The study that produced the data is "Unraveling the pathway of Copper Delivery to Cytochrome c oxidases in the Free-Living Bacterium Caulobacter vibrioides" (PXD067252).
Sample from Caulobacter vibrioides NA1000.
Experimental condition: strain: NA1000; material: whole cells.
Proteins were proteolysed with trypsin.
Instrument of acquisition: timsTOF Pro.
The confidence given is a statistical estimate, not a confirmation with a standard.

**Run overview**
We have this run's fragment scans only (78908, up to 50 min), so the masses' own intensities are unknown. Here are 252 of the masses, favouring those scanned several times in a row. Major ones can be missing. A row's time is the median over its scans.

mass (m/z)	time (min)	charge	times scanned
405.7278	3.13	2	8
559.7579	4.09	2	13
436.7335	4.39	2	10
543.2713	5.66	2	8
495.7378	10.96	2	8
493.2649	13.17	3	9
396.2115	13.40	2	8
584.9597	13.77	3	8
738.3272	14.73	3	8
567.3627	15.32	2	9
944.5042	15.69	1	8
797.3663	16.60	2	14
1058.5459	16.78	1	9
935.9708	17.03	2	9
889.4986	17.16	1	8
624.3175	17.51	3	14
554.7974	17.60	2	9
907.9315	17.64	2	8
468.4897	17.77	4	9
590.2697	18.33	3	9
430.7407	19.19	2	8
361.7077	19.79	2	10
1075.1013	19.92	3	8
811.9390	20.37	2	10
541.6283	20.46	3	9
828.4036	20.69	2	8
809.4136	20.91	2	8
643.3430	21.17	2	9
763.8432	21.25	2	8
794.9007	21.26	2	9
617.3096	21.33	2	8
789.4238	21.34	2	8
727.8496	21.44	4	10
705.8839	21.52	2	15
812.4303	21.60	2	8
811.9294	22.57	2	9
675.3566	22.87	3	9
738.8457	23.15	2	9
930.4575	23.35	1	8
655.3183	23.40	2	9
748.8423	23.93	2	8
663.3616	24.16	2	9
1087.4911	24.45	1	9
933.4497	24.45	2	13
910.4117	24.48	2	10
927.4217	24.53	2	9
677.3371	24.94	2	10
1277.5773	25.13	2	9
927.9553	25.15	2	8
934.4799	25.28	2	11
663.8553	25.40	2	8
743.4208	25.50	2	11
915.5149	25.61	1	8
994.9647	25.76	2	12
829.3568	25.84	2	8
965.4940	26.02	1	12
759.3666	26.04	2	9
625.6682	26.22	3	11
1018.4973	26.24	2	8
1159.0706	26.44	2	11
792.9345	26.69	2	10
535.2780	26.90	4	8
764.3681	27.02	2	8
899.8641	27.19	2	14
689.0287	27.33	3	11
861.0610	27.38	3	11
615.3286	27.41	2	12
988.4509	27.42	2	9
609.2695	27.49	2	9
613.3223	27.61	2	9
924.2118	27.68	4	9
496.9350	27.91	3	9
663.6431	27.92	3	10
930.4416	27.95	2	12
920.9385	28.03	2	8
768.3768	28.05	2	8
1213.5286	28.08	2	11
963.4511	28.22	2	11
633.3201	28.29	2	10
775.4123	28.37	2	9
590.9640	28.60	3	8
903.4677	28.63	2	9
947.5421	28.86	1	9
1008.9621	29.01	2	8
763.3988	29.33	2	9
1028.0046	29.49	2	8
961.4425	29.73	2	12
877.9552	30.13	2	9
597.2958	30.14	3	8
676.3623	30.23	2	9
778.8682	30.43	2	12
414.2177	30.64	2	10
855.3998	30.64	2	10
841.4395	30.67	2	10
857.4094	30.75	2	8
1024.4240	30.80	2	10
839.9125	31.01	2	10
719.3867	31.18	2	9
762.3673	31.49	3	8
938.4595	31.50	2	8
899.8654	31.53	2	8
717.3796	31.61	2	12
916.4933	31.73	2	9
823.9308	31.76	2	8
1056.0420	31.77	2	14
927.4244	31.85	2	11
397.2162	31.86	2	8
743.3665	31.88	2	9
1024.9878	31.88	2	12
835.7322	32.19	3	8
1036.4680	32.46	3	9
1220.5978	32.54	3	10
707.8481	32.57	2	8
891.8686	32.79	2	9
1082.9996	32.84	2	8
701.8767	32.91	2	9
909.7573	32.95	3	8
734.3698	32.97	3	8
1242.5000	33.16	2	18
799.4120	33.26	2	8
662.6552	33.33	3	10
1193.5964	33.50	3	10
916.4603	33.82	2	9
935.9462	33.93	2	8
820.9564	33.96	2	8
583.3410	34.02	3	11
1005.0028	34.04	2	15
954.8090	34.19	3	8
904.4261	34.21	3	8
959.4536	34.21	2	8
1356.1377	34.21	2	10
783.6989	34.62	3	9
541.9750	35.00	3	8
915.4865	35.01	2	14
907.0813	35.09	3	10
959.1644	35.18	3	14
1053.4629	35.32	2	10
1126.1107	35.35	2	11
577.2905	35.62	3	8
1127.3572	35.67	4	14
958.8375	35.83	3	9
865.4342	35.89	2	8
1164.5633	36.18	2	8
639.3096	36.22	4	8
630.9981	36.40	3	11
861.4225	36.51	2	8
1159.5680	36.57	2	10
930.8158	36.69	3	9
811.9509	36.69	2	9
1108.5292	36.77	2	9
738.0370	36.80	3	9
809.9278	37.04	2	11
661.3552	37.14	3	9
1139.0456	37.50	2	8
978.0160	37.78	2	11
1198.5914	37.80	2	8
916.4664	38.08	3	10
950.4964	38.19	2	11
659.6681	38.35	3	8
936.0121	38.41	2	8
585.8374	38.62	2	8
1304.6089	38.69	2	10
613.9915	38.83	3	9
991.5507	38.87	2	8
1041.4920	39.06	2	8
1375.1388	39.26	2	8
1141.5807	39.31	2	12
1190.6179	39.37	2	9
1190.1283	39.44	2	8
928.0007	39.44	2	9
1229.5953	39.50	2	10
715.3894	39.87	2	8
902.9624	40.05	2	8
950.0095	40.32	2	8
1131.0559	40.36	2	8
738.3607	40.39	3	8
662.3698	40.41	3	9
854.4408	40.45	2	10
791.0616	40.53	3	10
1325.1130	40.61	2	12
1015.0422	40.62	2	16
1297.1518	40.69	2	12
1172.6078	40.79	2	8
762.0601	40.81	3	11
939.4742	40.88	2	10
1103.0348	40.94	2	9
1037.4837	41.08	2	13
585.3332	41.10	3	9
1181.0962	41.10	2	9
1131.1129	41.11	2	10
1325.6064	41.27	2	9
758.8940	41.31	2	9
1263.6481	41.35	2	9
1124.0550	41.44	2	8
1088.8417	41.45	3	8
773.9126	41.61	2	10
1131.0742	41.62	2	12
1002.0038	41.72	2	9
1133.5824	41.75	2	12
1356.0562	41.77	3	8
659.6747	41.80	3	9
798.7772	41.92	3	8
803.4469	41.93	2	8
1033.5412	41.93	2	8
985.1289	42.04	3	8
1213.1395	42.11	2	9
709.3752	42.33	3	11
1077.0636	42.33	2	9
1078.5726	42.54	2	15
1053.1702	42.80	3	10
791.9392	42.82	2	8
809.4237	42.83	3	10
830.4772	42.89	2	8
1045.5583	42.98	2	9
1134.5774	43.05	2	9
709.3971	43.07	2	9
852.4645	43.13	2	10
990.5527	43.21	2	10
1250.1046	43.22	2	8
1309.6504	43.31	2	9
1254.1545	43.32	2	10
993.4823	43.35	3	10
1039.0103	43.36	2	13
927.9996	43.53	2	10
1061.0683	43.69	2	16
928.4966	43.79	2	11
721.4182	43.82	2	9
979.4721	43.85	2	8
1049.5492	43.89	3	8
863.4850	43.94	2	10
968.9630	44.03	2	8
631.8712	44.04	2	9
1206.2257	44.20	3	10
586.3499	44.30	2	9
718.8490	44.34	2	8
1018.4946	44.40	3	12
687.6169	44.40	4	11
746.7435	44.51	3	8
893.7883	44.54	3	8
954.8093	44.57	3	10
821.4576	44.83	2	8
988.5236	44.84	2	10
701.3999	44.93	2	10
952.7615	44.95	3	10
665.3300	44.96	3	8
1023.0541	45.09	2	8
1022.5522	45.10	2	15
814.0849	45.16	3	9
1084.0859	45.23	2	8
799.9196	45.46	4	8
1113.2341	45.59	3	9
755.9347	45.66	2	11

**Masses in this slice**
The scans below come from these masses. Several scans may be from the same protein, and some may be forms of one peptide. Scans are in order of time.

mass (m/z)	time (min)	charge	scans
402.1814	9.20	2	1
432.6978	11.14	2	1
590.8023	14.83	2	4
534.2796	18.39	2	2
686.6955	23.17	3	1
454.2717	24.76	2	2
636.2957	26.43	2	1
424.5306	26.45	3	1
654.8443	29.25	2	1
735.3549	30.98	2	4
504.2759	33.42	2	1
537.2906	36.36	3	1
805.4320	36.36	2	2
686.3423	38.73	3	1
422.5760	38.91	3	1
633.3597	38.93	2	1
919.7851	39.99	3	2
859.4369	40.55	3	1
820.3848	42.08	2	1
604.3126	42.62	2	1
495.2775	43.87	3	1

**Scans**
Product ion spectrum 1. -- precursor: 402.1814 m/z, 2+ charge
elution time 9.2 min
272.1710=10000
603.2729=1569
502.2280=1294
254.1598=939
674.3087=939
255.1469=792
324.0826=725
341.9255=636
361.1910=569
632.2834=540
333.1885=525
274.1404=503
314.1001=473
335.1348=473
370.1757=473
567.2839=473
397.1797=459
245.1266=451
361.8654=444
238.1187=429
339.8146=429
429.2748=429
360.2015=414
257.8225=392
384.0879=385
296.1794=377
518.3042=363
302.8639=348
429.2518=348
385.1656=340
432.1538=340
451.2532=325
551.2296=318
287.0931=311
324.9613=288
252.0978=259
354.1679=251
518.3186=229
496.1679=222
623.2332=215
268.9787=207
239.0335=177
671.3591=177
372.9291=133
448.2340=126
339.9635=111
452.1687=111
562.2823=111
Putative peptide: EATDDPR, 0.99
Fragment ions:
254.1598: y2-H2O
255.1469: y2-NH3
272.1710: y2
274.1404: a3
370.1757: y3-NH3
502.2280: y4
603.2729: y5
674.3087: y6

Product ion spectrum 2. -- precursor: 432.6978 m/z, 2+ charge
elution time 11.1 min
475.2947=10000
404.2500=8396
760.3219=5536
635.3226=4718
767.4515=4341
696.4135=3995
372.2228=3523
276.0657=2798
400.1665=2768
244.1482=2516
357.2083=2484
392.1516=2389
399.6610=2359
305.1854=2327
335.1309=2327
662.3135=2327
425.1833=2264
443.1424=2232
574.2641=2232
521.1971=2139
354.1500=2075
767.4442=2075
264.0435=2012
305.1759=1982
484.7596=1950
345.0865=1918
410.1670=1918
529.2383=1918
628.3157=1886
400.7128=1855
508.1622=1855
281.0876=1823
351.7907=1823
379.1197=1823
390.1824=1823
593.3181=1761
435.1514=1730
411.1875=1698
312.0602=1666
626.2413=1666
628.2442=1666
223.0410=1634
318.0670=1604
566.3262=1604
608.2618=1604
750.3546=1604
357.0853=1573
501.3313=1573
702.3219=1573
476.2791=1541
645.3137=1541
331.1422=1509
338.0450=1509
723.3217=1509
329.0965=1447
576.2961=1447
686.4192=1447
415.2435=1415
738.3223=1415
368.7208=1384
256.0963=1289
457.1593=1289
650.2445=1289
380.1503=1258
Putative peptide: NDC(cam)AVSAK, 0.99
Fragment ions:
305.1854: y3
404.2500: y4
443.1424: b4-H2O
475.2947: y5
635.3226: y6
750.3546: y7

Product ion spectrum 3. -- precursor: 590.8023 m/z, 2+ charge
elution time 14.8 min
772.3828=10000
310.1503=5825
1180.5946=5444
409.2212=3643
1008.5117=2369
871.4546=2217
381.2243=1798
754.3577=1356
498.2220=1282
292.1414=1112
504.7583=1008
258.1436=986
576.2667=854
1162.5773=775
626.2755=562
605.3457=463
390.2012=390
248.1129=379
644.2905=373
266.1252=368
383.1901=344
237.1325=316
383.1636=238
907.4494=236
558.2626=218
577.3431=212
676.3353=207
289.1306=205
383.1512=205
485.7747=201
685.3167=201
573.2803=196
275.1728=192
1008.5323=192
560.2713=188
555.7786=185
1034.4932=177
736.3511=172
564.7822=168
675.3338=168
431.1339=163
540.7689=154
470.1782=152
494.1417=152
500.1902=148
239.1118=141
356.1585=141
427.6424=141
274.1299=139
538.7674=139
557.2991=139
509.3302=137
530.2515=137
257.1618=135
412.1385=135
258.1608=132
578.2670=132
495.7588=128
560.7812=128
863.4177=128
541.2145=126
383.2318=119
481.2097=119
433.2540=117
Putative peptide: ATHVPVGEDQK, 0.99
Fragment ions:
257.1618: y2-H2O
258.1436: y2-NH3
275.1728: y2
292.1414: b3-H2O
310.1503: b3
381.2243: a4
390.2012: y3
409.2212: b4
433.2540: int. HVPV
495.7588: y9-H2O++
498.2220: int. PVGED
504.7583: y9++
558.2626: y5-H2O
576.2667: y5
605.3457: b6
675.3338: y6
772.3828: y7
871.4546: y8
1008.5117: y9
1034.4932: b10
1180.5946: precursor

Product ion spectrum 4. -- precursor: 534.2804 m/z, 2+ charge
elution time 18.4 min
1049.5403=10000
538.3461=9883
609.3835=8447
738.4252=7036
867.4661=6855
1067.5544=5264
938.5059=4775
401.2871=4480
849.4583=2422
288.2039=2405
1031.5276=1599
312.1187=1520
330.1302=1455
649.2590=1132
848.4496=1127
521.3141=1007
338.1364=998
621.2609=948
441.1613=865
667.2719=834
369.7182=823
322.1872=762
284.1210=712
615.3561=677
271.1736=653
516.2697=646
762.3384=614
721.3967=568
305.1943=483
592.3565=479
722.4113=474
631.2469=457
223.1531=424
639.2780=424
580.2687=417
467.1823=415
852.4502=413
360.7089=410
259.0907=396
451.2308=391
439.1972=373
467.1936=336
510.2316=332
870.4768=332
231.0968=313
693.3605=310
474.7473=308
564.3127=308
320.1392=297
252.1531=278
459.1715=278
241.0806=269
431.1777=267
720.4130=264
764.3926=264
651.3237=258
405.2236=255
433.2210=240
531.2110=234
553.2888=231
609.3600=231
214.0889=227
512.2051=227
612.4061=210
Putative peptide: EAEEAHIIR, 0.99
Fragment ions:
231.0968: int. EE-CO
241.0806: int. EE-H2O
259.0907: int. EE
271.1736: y2-NH3
288.2039: y2
305.1943: y5++
312.1187: b3-H2O
322.1872: int. AHI
330.1302: b3
360.7089: y6-H2O++
369.7182: y6++
401.2871: y3
431.1777: a4
441.1613: b4-H2O
451.2308: int. EAHI
459.1715: b4
512.2051: b5-H2O
521.3141: y4-NH3
538.3461: y4
592.3565: y5-NH3
609.3835: y5
639.2780: a6
649.2590: b6-H2O
667.2719: b6
720.4130: y6-H2O
721.3967: y6-NH3
738.4252: y6
762.3384: b7-H2O
849.4583: y7-H2O
867.4661: y7
938.5059: y8
1067.5544: precursor

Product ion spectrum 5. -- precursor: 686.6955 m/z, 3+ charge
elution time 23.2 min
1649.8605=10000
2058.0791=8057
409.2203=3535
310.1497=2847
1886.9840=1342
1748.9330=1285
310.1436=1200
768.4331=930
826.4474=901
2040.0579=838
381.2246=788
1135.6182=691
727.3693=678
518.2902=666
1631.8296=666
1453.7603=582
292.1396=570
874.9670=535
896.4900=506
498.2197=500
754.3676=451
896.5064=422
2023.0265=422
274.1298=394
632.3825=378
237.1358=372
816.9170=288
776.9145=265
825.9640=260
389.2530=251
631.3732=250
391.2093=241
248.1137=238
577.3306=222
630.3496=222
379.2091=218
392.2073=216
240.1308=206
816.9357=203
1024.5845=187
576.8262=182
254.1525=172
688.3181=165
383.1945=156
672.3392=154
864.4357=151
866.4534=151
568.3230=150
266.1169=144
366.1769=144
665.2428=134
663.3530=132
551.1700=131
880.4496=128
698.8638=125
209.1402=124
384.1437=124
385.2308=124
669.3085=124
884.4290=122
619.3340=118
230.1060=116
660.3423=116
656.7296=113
Against scan 3, this peptide measures about 877.47 Da heavier. Shared peaks include that scan's b3 and b4. Shifted by that mass: that scan's y5 to 1453.7603 (y12 here), y7 to 1649.8605 (y14 here), y8 to 1748.9330 (y15 here).
Putative peptide: ATHVPVGEDQKQHLELTR, 0.99
Fragment ions:
209.1402: int. HV-CO
237.1358: int. HV
292.1396: b3-H2O
310.1497: b3
379.2091: int. QHL
381.2246: a4
383.1945: int. PVGE
389.2530: y3
391.2093: b4-H2O
409.2203: b4
498.2197: int. PVGED
518.2902: y4
568.3230: y9-NH3++
576.8262: y9++
577.3306: y9++ iso1
631.3732: y5
698.8638: y11++
727.3693: y12++
768.4331: y6
776.9145: y13++
816.9170: y14-NH3++
866.4534: y15-NH3++
874.9670: y15++
896.4900: y7
1024.5845: y8
1135.6182: y9-NH3
1453.7603: y12
1631.8296: y14-H2O
1649.8605: y14
1748.9330: y15
2058.0791: precursor

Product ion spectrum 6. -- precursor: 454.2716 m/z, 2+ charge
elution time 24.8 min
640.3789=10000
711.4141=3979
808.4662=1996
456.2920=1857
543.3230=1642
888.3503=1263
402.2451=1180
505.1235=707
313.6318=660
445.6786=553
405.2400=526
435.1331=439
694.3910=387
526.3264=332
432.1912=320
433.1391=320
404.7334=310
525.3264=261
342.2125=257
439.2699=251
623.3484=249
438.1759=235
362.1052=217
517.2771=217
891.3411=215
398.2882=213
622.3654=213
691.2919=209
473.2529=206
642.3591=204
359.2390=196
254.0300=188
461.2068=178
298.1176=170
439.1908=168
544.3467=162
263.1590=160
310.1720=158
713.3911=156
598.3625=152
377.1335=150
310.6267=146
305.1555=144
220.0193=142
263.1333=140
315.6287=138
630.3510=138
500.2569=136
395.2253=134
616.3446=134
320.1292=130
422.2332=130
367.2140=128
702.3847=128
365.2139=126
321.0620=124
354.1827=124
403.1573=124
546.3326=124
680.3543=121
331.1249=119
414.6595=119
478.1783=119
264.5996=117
Putative peptide: VPAPSPLAR, 0.99
Fragment ions:
263.1590: y5-H2O++
342.2125: y3-NH3
359.2390: y3
365.2139: b4
395.2253: int. PSPL
404.7334: y8++
439.2699: y4-NH3
456.2920: y4
543.3230: y5
622.3654: y6-H2O
623.3484: y6-NH3
640.3789: y6
694.3910: y7-NH3
711.4141: y7
808.4662: y8

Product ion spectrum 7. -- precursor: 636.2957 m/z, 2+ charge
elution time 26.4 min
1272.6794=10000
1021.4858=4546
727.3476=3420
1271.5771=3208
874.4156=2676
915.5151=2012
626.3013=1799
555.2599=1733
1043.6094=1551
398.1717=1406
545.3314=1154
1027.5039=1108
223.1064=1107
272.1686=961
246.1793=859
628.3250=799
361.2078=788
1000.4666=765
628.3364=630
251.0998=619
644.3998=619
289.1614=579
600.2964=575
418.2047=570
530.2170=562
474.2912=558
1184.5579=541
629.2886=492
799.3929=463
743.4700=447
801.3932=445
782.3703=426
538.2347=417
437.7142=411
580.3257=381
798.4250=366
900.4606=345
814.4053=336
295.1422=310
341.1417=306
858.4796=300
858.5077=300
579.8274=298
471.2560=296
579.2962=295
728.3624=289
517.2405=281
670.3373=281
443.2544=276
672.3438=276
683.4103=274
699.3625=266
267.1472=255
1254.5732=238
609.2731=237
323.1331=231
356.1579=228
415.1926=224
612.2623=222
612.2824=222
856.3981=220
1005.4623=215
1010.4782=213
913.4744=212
Putative peptide: SYFFTAHENR, 0.99
Fragment ions:
223.1064: a2
251.0998: b2
289.1614: y2
398.1717: b3
418.2047: y3
437.7142: y7++
538.2347: y4-NH3
555.2599: y4
609.2731: y5-NH3
626.3013: y5
727.3476: y6
856.3981: y7-H2O
874.4156: y7
1021.4858: y8
1184.5579: y9
1271.5771: precursor
Probable co-eluting peptide: NDKGDVVALDVK (2+, m/z 636.84): y2 246.1793, y3 361.2078, b4 415.1926, y4 474.2912, b5 530.2170, y5 545.3314, b6 629.2886, y6 644.3998, b7 728.3624, y7 743.4700, b8 799.3929, y9 915.5151, b10 1027.5039, y10 1043.6094

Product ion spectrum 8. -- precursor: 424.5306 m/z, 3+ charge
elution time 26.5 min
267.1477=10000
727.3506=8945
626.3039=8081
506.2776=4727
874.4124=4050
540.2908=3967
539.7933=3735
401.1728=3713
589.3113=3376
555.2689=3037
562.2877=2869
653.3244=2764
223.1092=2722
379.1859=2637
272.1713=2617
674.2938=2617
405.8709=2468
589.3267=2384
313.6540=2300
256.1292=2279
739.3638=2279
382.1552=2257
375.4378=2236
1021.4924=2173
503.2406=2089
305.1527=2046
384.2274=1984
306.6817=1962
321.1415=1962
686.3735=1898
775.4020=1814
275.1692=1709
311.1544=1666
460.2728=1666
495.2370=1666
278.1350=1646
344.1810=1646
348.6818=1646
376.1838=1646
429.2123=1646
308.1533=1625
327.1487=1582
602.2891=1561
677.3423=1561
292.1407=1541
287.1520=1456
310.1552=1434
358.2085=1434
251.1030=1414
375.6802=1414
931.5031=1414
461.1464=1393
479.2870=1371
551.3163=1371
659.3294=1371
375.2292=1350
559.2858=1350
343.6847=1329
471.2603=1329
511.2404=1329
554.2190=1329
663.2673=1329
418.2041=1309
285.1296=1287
The same neutral mass as scan 7, at another charge and at about the same time. Recurring here: scan 7's b2, y3, y4, y5, y6, y7 and y8.
Putative peptide: SYFFTAHENR, 0.99
Fragment ions:
223.1092: a2
251.1030: b2
278.1350: y4++
313.6540: y5++
401.1728: y3-NH3
418.2041: y3
511.2404: y8++
555.2689: y4
626.3039: y5
727.3506: y6
874.4124: y7
1021.4924: y8

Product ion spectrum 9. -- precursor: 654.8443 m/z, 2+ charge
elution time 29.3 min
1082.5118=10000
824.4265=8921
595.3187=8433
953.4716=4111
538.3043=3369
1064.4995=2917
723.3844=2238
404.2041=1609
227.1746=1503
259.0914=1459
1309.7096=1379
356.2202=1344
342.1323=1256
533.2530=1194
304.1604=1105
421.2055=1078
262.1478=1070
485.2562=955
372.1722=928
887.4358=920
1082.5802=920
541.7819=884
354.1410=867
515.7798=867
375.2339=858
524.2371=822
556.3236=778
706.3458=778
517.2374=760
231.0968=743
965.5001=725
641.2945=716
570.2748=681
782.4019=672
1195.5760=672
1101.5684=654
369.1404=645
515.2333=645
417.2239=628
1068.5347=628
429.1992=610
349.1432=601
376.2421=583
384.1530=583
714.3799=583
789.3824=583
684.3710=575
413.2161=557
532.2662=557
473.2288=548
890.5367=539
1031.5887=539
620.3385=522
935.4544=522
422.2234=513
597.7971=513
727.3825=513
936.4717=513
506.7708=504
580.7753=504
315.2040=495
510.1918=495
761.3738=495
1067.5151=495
Putative peptide: LLEETQGYISR, 0.99
Fragment ions:
227.1746: b2
231.0968: int. ET
259.0914: int. EE
262.1478: y2
356.2202: b3
375.2339: y3
404.2041: y7-NH3++
421.2055: int. GYIS
485.2562: b4
533.2530: y9-NH3++
538.3043: y4
595.3187: y5
706.3458: y6-NH3
714.3799: b6
723.3844: y6
824.4265: y7
935.4544: y8-H2O
953.4716: y8
1064.4995: y9-H2O
1082.5118: y9
1195.5760: y10

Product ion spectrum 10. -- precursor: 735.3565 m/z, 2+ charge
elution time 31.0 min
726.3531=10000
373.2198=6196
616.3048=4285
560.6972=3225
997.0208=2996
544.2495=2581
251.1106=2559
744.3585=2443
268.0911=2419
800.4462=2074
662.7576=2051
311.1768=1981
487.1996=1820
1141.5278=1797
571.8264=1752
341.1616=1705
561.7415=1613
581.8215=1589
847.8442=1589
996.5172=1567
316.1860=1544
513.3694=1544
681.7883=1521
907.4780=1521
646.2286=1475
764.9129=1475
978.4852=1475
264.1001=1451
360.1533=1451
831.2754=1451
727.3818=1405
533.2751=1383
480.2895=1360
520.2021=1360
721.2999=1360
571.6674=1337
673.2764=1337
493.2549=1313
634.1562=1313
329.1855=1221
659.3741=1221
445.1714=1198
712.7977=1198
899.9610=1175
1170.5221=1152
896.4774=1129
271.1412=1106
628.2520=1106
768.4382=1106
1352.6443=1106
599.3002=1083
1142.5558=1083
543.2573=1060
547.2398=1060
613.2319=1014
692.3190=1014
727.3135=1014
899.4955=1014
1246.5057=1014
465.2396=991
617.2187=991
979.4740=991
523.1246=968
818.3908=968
Putative peptide: QSIYSFQGADPTR, 0.90
Fragment ions:
311.1768: b3-H2O
329.1855: b3
373.2198: y3
616.3048: y6
726.3531: b6
744.3585: y7
1141.5278: y10

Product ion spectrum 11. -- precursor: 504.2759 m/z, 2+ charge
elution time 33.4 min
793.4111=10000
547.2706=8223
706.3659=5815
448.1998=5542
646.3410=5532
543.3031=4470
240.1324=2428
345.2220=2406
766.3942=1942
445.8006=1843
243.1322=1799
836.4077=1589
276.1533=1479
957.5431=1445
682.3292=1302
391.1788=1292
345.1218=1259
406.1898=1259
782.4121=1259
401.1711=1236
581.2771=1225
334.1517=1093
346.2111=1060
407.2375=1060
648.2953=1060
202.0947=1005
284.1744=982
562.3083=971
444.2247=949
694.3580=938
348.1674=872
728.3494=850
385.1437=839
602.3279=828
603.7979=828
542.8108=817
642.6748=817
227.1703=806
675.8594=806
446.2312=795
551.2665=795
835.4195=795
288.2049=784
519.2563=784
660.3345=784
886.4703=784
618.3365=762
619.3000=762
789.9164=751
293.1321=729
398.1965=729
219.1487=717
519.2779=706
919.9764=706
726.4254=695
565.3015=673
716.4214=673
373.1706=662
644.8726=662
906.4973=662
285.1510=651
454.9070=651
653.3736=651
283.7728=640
Putative peptide: TLFVVGDEK, 0.99
Fragment ions:
276.1533: y2
346.2111: int. FVV
373.1706: y3-H2O
391.1788: y3
448.1998: y4
547.2706: y5
646.3410: y6
793.4111: y7
906.4973: y8

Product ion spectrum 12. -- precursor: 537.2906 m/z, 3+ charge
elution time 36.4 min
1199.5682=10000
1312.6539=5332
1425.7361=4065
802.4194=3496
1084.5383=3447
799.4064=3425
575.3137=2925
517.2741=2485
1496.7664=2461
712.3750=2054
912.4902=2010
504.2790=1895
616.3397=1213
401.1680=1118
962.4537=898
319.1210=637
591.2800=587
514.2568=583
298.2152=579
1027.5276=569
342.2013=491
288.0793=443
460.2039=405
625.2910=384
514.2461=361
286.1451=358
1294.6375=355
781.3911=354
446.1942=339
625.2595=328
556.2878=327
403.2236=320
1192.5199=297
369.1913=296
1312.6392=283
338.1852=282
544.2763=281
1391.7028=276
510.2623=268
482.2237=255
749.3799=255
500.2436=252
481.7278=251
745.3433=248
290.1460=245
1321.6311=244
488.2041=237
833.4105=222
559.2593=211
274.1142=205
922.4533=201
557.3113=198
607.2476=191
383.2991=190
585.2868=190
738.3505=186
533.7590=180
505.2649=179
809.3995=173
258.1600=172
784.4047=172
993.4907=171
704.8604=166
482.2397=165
Putative peptide: IALIDGDISHATLDR, 0.99
Fragment ions:
290.1460: y2
298.2152: b3
338.1852: int. ISH
342.2013: int. LID
401.1680: int. IDGD
504.2790: y4
514.2568: y9++
557.3113: y5-H2O
575.3137: y5
591.2800: y11-H2O++
704.8604: y13-NH3++
712.3750: y6
781.3911: y7-H2O
799.4064: y7
912.4902: y8
1027.5276: y9
1084.5383: y10
1199.5682: y11
1294.6375: y12-H2O
1312.6539: y12
1425.7361: y13
1496.7664: y14
Probable co-eluting peptide: IC(cam)WVGLGDR (2+, m/z 538.27): b3 460.2039, y5 517.2741, y6 616.3397, y7 802.4194, y8 962.4537

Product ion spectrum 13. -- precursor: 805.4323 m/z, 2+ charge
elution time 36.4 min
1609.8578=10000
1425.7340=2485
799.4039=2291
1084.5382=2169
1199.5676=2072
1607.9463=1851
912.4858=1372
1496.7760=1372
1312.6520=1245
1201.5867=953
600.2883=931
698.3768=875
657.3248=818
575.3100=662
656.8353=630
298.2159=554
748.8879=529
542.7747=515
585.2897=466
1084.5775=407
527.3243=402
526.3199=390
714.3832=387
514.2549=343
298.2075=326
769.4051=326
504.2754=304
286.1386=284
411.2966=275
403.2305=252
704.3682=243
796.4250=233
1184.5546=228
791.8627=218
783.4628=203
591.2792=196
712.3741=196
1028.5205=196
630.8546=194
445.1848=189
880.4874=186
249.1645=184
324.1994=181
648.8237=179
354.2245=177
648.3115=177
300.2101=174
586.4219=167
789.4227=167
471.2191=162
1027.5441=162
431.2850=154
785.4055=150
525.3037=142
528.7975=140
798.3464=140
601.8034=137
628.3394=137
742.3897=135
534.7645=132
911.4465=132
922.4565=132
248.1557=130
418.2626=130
Same neutral mass as scan 12, at another charge and at about the same time. Shared peaks include that scan's y7, y8, y9++, y10, y11, y12, y13 and y14.
Putative peptide: IALIDGDISHATLDR, 0.99
Fragment ions:
286.1386: int. IDG
298.2159: b3
403.2305: y3
411.2966: b4
504.2754: y4
514.2549: y9++
526.3199: b5
542.7747: y10++
575.3100: y5
591.2792: y11-H2O++
600.2883: y11++
648.3115: y12-NH3++
656.8353: y12++
698.3768: b7
704.3682: y13-H2O++
712.3741: y6
748.8879: y14++
796.4250: precursor-H2O++
799.4039: y7
880.4874: b9-H2O
912.4858: y8
1084.5382: y10
1199.5676: y11
1312.6520: y12
1425.7340: y13
1496.7760: y14
1609.8578: precursor

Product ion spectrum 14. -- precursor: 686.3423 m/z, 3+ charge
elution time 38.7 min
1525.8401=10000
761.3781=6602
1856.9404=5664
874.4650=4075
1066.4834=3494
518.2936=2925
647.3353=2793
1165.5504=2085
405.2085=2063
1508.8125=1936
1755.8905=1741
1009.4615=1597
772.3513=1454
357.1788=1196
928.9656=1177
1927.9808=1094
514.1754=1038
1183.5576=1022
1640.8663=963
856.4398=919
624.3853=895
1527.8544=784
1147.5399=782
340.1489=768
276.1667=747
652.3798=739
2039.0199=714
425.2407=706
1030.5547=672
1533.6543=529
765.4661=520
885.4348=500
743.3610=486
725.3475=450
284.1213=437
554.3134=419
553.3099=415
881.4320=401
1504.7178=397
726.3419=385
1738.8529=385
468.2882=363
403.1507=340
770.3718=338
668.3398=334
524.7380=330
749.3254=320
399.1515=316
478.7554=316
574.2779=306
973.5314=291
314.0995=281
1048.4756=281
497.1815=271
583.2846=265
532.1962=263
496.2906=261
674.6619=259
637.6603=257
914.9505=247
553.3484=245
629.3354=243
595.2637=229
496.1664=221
Against scan 1, this peptide measures about 1253.66 Da heavier. Shifted by that mass: scan 1's y2 to 1525.8401 (y13 here), y4 to 1755.8905 (y15 here), y5 to 1856.9404 (y16 here), y6 to 1927.9808 (y17 here).
Putative peptide: EATDDPRLEGVLNEIETR, 0.99
Fragment ions:
276.1667: y2
284.1213: b3-H2O
357.1788: int. LNE
399.1515: b4-H2O
405.2085: y3
478.7554: y8-NH3++
496.2906: int. PRLE
514.1754: b5-H2O
518.2936: y4
532.1962: b5
553.3099: int. PRLEG
583.2846: b11-H2O++
629.3354: y5-H2O
647.3353: y5
652.3798: int. PRLEGV
743.3610: y6-H2O
761.3781: y6
770.3718: b14++
856.4398: y7-H2O
874.4650: y7
928.9656: y16++
973.5314: y8
1009.4615: b9-H2O
1030.5547: y9
1066.4834: b10-H2O
1165.5504: b11-H2O
1183.5576: b11
1508.8125: y13-NH3
1525.8401: y13
1640.8663: y14
1738.8529: y15-NH3
1755.8905: y15
1856.9404: y16
1927.9808: y17

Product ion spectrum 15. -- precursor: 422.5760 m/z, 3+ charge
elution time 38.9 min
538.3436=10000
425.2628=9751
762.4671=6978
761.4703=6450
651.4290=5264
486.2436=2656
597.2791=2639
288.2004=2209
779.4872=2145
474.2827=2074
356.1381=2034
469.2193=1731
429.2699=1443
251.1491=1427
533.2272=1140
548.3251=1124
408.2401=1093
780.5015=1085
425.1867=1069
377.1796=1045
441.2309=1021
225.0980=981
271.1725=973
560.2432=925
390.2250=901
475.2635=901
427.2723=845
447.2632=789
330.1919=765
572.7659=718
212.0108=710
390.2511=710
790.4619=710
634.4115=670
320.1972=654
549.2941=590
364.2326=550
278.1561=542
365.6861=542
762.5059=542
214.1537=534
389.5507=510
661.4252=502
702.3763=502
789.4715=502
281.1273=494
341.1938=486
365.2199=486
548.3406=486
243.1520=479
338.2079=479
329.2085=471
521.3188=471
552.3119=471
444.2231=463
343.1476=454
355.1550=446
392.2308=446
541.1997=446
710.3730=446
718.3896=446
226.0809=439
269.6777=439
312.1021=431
Putative peptide: QNMLQLIHLR, 0.99
Fragment ions:
225.0980: b2-H2O
226.0809: b2-NH3
251.1491: int. IH
269.6777: y4++
271.1725: y2-NH3
288.2004: y2
356.1381: b3-H2O
364.2326: int. LIH
390.2511: y6++
408.2401: y3-NH3
425.2628: y3
469.2193: b4-H2O
521.3188: y4-NH3
538.3436: y4
597.2791: b5-H2O
634.4115: y5-NH3
651.4290: y5
710.3730: b6-H2O
762.4671: y6-NH3
779.4872: y6

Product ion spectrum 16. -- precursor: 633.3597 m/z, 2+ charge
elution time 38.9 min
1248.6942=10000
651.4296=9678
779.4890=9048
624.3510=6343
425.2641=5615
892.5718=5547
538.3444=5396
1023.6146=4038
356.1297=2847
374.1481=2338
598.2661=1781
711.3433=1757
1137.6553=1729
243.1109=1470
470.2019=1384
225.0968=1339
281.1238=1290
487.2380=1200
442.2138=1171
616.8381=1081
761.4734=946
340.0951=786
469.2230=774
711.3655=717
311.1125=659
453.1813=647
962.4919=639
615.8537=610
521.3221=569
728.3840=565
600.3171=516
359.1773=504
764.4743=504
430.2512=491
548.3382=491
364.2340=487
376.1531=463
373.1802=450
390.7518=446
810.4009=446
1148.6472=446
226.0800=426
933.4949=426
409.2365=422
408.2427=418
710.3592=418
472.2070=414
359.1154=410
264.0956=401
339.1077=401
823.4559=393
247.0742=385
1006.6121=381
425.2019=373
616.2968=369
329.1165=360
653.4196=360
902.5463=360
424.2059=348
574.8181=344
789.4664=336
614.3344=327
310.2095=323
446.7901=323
Same neutral mass as scan 15, in a different charge state and at about the same time. Shared peaks include that scan's y3, y4, y5 and y6.
Putative peptide: QNMLQLIHLR, 0.99
Fragment ions:
225.0968: b2-H2O
226.0800: b2-NH3
243.1109: b2
359.1773: int. NML
364.2340: int. LIH
374.1481: b3
425.2641: y3
446.7901: y7++
469.2230: b4-H2O
470.2019: b4-NH3
487.2380: b4
521.3221: y4-NH3
538.3444: y4
598.2661: b5-NH3
624.3510: precursor-H2O++
651.4296: y5
710.3592: b6-H2O
711.3433: b6-NH3
728.3840: b6
779.4890: y6
823.4559: b7-H2O
892.5718: y7
1023.6146: y8
1137.6553: y9

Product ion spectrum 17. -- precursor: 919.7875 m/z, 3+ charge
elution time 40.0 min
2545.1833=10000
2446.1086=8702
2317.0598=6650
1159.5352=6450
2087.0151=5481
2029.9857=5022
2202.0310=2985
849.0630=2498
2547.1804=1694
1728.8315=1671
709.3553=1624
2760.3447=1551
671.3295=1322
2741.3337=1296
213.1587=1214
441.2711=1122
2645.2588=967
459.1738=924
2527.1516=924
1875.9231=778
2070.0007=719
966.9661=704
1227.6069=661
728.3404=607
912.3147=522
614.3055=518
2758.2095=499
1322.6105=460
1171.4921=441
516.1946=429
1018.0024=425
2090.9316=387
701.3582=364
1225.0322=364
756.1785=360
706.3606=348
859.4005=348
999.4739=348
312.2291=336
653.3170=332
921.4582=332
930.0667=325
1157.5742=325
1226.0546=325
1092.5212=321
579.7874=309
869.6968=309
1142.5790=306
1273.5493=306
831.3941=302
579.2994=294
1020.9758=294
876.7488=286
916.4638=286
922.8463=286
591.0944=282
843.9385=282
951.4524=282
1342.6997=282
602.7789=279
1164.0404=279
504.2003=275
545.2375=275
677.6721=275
Putative peptide: IVVEDDGPGFTSEALADFGKPYNSTK, 0.90
Fragment ions:
213.1587: b2
312.2291: b3
441.2711: b4
459.1738: int. VEDD
614.3055: y11++
653.3170: b6-H2O
671.3295: b6
706.3606: y13++
709.3553: y6
728.3404: b7
849.0630: y24+++
966.9661: y18++
1092.5212: y21-H2O++
1227.6069: y11
1322.6105: y25++
1728.8315: y16
1875.9231: y17
2029.9857: y19
2070.0007: y20-NH3
2087.0151: y20
2202.0310: y21
2317.0598: y22
2446.1086: y23
2527.1516: y24-H2O
2545.1833: y24

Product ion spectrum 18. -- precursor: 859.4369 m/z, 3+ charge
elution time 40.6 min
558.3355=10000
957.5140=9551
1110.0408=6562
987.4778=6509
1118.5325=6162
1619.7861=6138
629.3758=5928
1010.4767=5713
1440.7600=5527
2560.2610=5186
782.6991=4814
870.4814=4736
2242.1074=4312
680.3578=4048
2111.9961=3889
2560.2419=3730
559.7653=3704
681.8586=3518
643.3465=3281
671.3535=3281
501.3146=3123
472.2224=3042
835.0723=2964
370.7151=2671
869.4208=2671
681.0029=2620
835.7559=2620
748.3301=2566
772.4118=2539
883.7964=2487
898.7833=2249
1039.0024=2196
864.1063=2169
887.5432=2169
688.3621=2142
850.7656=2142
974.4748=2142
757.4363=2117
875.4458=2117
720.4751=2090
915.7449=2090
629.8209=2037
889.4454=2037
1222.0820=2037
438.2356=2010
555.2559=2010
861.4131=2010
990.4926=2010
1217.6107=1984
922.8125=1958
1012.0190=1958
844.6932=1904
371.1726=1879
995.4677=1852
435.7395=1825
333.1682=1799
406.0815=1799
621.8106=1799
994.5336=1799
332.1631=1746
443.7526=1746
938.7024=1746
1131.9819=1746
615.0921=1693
Putative peptide: RFPLEAGVSPGFTVMDDQAGAAIAR, 0.90
Fragment ions:
332.1631: int. TVM
435.7395: b8++
501.3146: y5
558.3355: y6
559.7653: y11++
629.3758: y7
629.8209: b12++
643.3465: b5
671.3535: b13-H2O++
680.3578: b13++
757.4363: y8
870.4814: b8
957.5140: b9
974.4748: b18++
987.4778: y10
1118.5325: y11
1217.6107: y12
1440.7600: b14-H2O
1619.7861: y16

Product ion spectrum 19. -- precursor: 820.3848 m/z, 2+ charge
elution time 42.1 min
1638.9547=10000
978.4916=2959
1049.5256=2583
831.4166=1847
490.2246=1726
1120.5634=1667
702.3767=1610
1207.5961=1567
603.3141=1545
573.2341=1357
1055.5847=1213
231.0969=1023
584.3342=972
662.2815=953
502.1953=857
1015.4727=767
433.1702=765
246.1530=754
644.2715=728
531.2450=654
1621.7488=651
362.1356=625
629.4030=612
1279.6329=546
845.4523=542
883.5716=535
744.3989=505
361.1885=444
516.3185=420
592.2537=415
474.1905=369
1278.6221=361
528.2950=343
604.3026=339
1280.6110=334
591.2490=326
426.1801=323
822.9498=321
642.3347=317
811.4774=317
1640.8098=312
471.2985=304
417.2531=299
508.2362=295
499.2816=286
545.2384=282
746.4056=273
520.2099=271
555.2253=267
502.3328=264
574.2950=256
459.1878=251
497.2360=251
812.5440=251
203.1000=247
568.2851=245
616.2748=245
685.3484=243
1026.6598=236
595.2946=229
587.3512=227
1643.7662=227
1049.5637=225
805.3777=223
Putative peptide: TEMASAAFEVLEDAR, 0.99
Fragment ions:
203.1000: a2
231.0969: b2
246.1530: y2
361.1885: y3
362.1356: b3
433.1702: b4
490.2246: y4
502.1953: b5-H2O
520.2099: b5
573.2341: b6-H2O
591.2490: b6
595.2946: y11-H2O++
603.3141: y5
604.3026: y11++
644.2715: b7-H2O
662.2815: b7
685.3484: y6-NH3
702.3767: y6
831.4166: y7
978.4916: y8
1049.5256: y9
1120.5634: y10
1207.5961: y11
1278.6221: y12
1279.6329: y12 iso1

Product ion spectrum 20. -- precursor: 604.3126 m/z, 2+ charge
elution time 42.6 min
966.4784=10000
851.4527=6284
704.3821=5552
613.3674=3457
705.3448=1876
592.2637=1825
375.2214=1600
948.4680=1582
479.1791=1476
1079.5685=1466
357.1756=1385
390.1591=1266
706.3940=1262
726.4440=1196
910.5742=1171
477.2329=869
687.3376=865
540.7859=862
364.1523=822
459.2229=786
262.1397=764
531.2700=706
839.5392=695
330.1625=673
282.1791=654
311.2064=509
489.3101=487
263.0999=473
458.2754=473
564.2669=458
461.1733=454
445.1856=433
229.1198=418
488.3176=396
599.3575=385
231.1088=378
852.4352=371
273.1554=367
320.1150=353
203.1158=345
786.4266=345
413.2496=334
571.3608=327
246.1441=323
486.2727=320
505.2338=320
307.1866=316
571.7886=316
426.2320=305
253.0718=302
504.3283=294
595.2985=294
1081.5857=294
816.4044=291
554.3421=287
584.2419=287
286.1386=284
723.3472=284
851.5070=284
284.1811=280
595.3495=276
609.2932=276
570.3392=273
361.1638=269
Putative peptide: GALDFTDLIDK, 0.99
Fragment ions:
229.1198: int. LD
262.1397: y2
357.1756: b4
364.1523: int. DFT
375.2214: y3
426.2320: y7++
477.2329: int. LDFT
479.1791: int. DFTD
488.3176: y4
531.2700: y9-H2O++
595.2985: precursor-H2O++
704.3821: y6
851.4527: y7
948.4680: y8-H2O
966.4784: y8
1079.5685: y9

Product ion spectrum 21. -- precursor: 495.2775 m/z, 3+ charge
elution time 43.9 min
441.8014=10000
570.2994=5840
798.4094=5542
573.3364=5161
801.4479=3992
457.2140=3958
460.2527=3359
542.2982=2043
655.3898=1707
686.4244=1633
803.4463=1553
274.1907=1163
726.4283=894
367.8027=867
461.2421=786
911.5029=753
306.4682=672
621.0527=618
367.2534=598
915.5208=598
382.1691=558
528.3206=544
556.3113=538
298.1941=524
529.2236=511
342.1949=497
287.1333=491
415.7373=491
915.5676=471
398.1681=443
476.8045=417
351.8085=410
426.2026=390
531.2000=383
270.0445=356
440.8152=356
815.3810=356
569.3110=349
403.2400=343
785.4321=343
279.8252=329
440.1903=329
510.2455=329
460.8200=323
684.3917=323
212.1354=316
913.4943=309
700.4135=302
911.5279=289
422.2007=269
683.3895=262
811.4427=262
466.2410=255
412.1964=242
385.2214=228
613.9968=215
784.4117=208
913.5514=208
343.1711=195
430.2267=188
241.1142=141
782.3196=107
Putative peptide: RADNILDILGEVR, 0.99
Fragment ions:
274.1907: y2
342.1949: b6++
343.1711: b3
385.2214: y3-H2O
440.1903: b4-NH3
457.2140: b4
460.2527: y4
556.3113: y5-NH3
570.2994: b5
573.3364: y5
655.3898: a6
683.3895: b6
686.4244: y6
784.4117: y7-NH3
798.4094: b7
801.4479: y7
911.5029: b8

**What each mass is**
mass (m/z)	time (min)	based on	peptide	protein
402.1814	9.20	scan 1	EATDDPR	fliX
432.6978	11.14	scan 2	NDC(cam)AVSAK	addA
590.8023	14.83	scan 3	ATHVPVGEDQK	trpS
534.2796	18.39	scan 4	EAEEAHIIR	histidine kinase (A0A0H3C988)
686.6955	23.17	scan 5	ATHVPVGEDQKQHLELTR	trpS
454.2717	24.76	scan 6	VPAPSPLAR	addA
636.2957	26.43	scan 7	SYFFTAHENR	mreC
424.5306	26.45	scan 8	SYFFTAHENR	mreC
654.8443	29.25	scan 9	LLEETQGYISR	addA
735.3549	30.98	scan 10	QSIYSFQGADPTR	addA
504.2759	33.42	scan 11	TLFVVGDEK	addA
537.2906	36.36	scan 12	IALIDGDISHATLDR	fliX
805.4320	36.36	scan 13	IALIDGDISHATLDR	fliX
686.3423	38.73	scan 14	EATDDPRLEGVLNEIETR	fliX
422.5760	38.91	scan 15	QNMLQLIHLR	histidine kinase (A0A0H3C988)
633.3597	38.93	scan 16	QNMLQLIHLR	histidine kinase (A0A0H3C988)
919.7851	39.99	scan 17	IVVEDDGPGFTSEALADFGKPYNSTK	histidine kinase (A0A0H3C988)
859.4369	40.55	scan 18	RFPLEAGVSPGFTVMDDQAGAAIAR	addA
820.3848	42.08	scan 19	TEMASAAFEVLEDAR	addA
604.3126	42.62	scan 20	GALDFTDLIDK	addA
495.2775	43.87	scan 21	RADNILDILGEVR	fliX

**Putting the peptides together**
- Scans 1, 12, 13, 14 and 21: 4 peptides of Flagellar assembly protein FliX (fliX, O32348). These scans cover residues 77-104 and 114-131 of its 144 residues.
- Scans 2, 6, 9, 10, 11, 18, 19 and 20: 8 peptides of DNA 3'-5' helicase (addA, A0A0H3CCR6). These scans cover residues 130-154, 360-370, 435-467, 839-846, 971-979 and 1027-1041 of its 1153 residues.
- Scans 3 and 5: 2 peptides of Tryptophan--tRNA ligase (trpS, Q9AC05). These scans cover residues 150-167 of its 344 residues.
- Scans 4, 15, 16 and 17: 3 peptides of histidine kinase (CCNA_01846, A0A0H3C988). These scans cover residues 35-44, 220-228 and 374-399 of its 448 residues.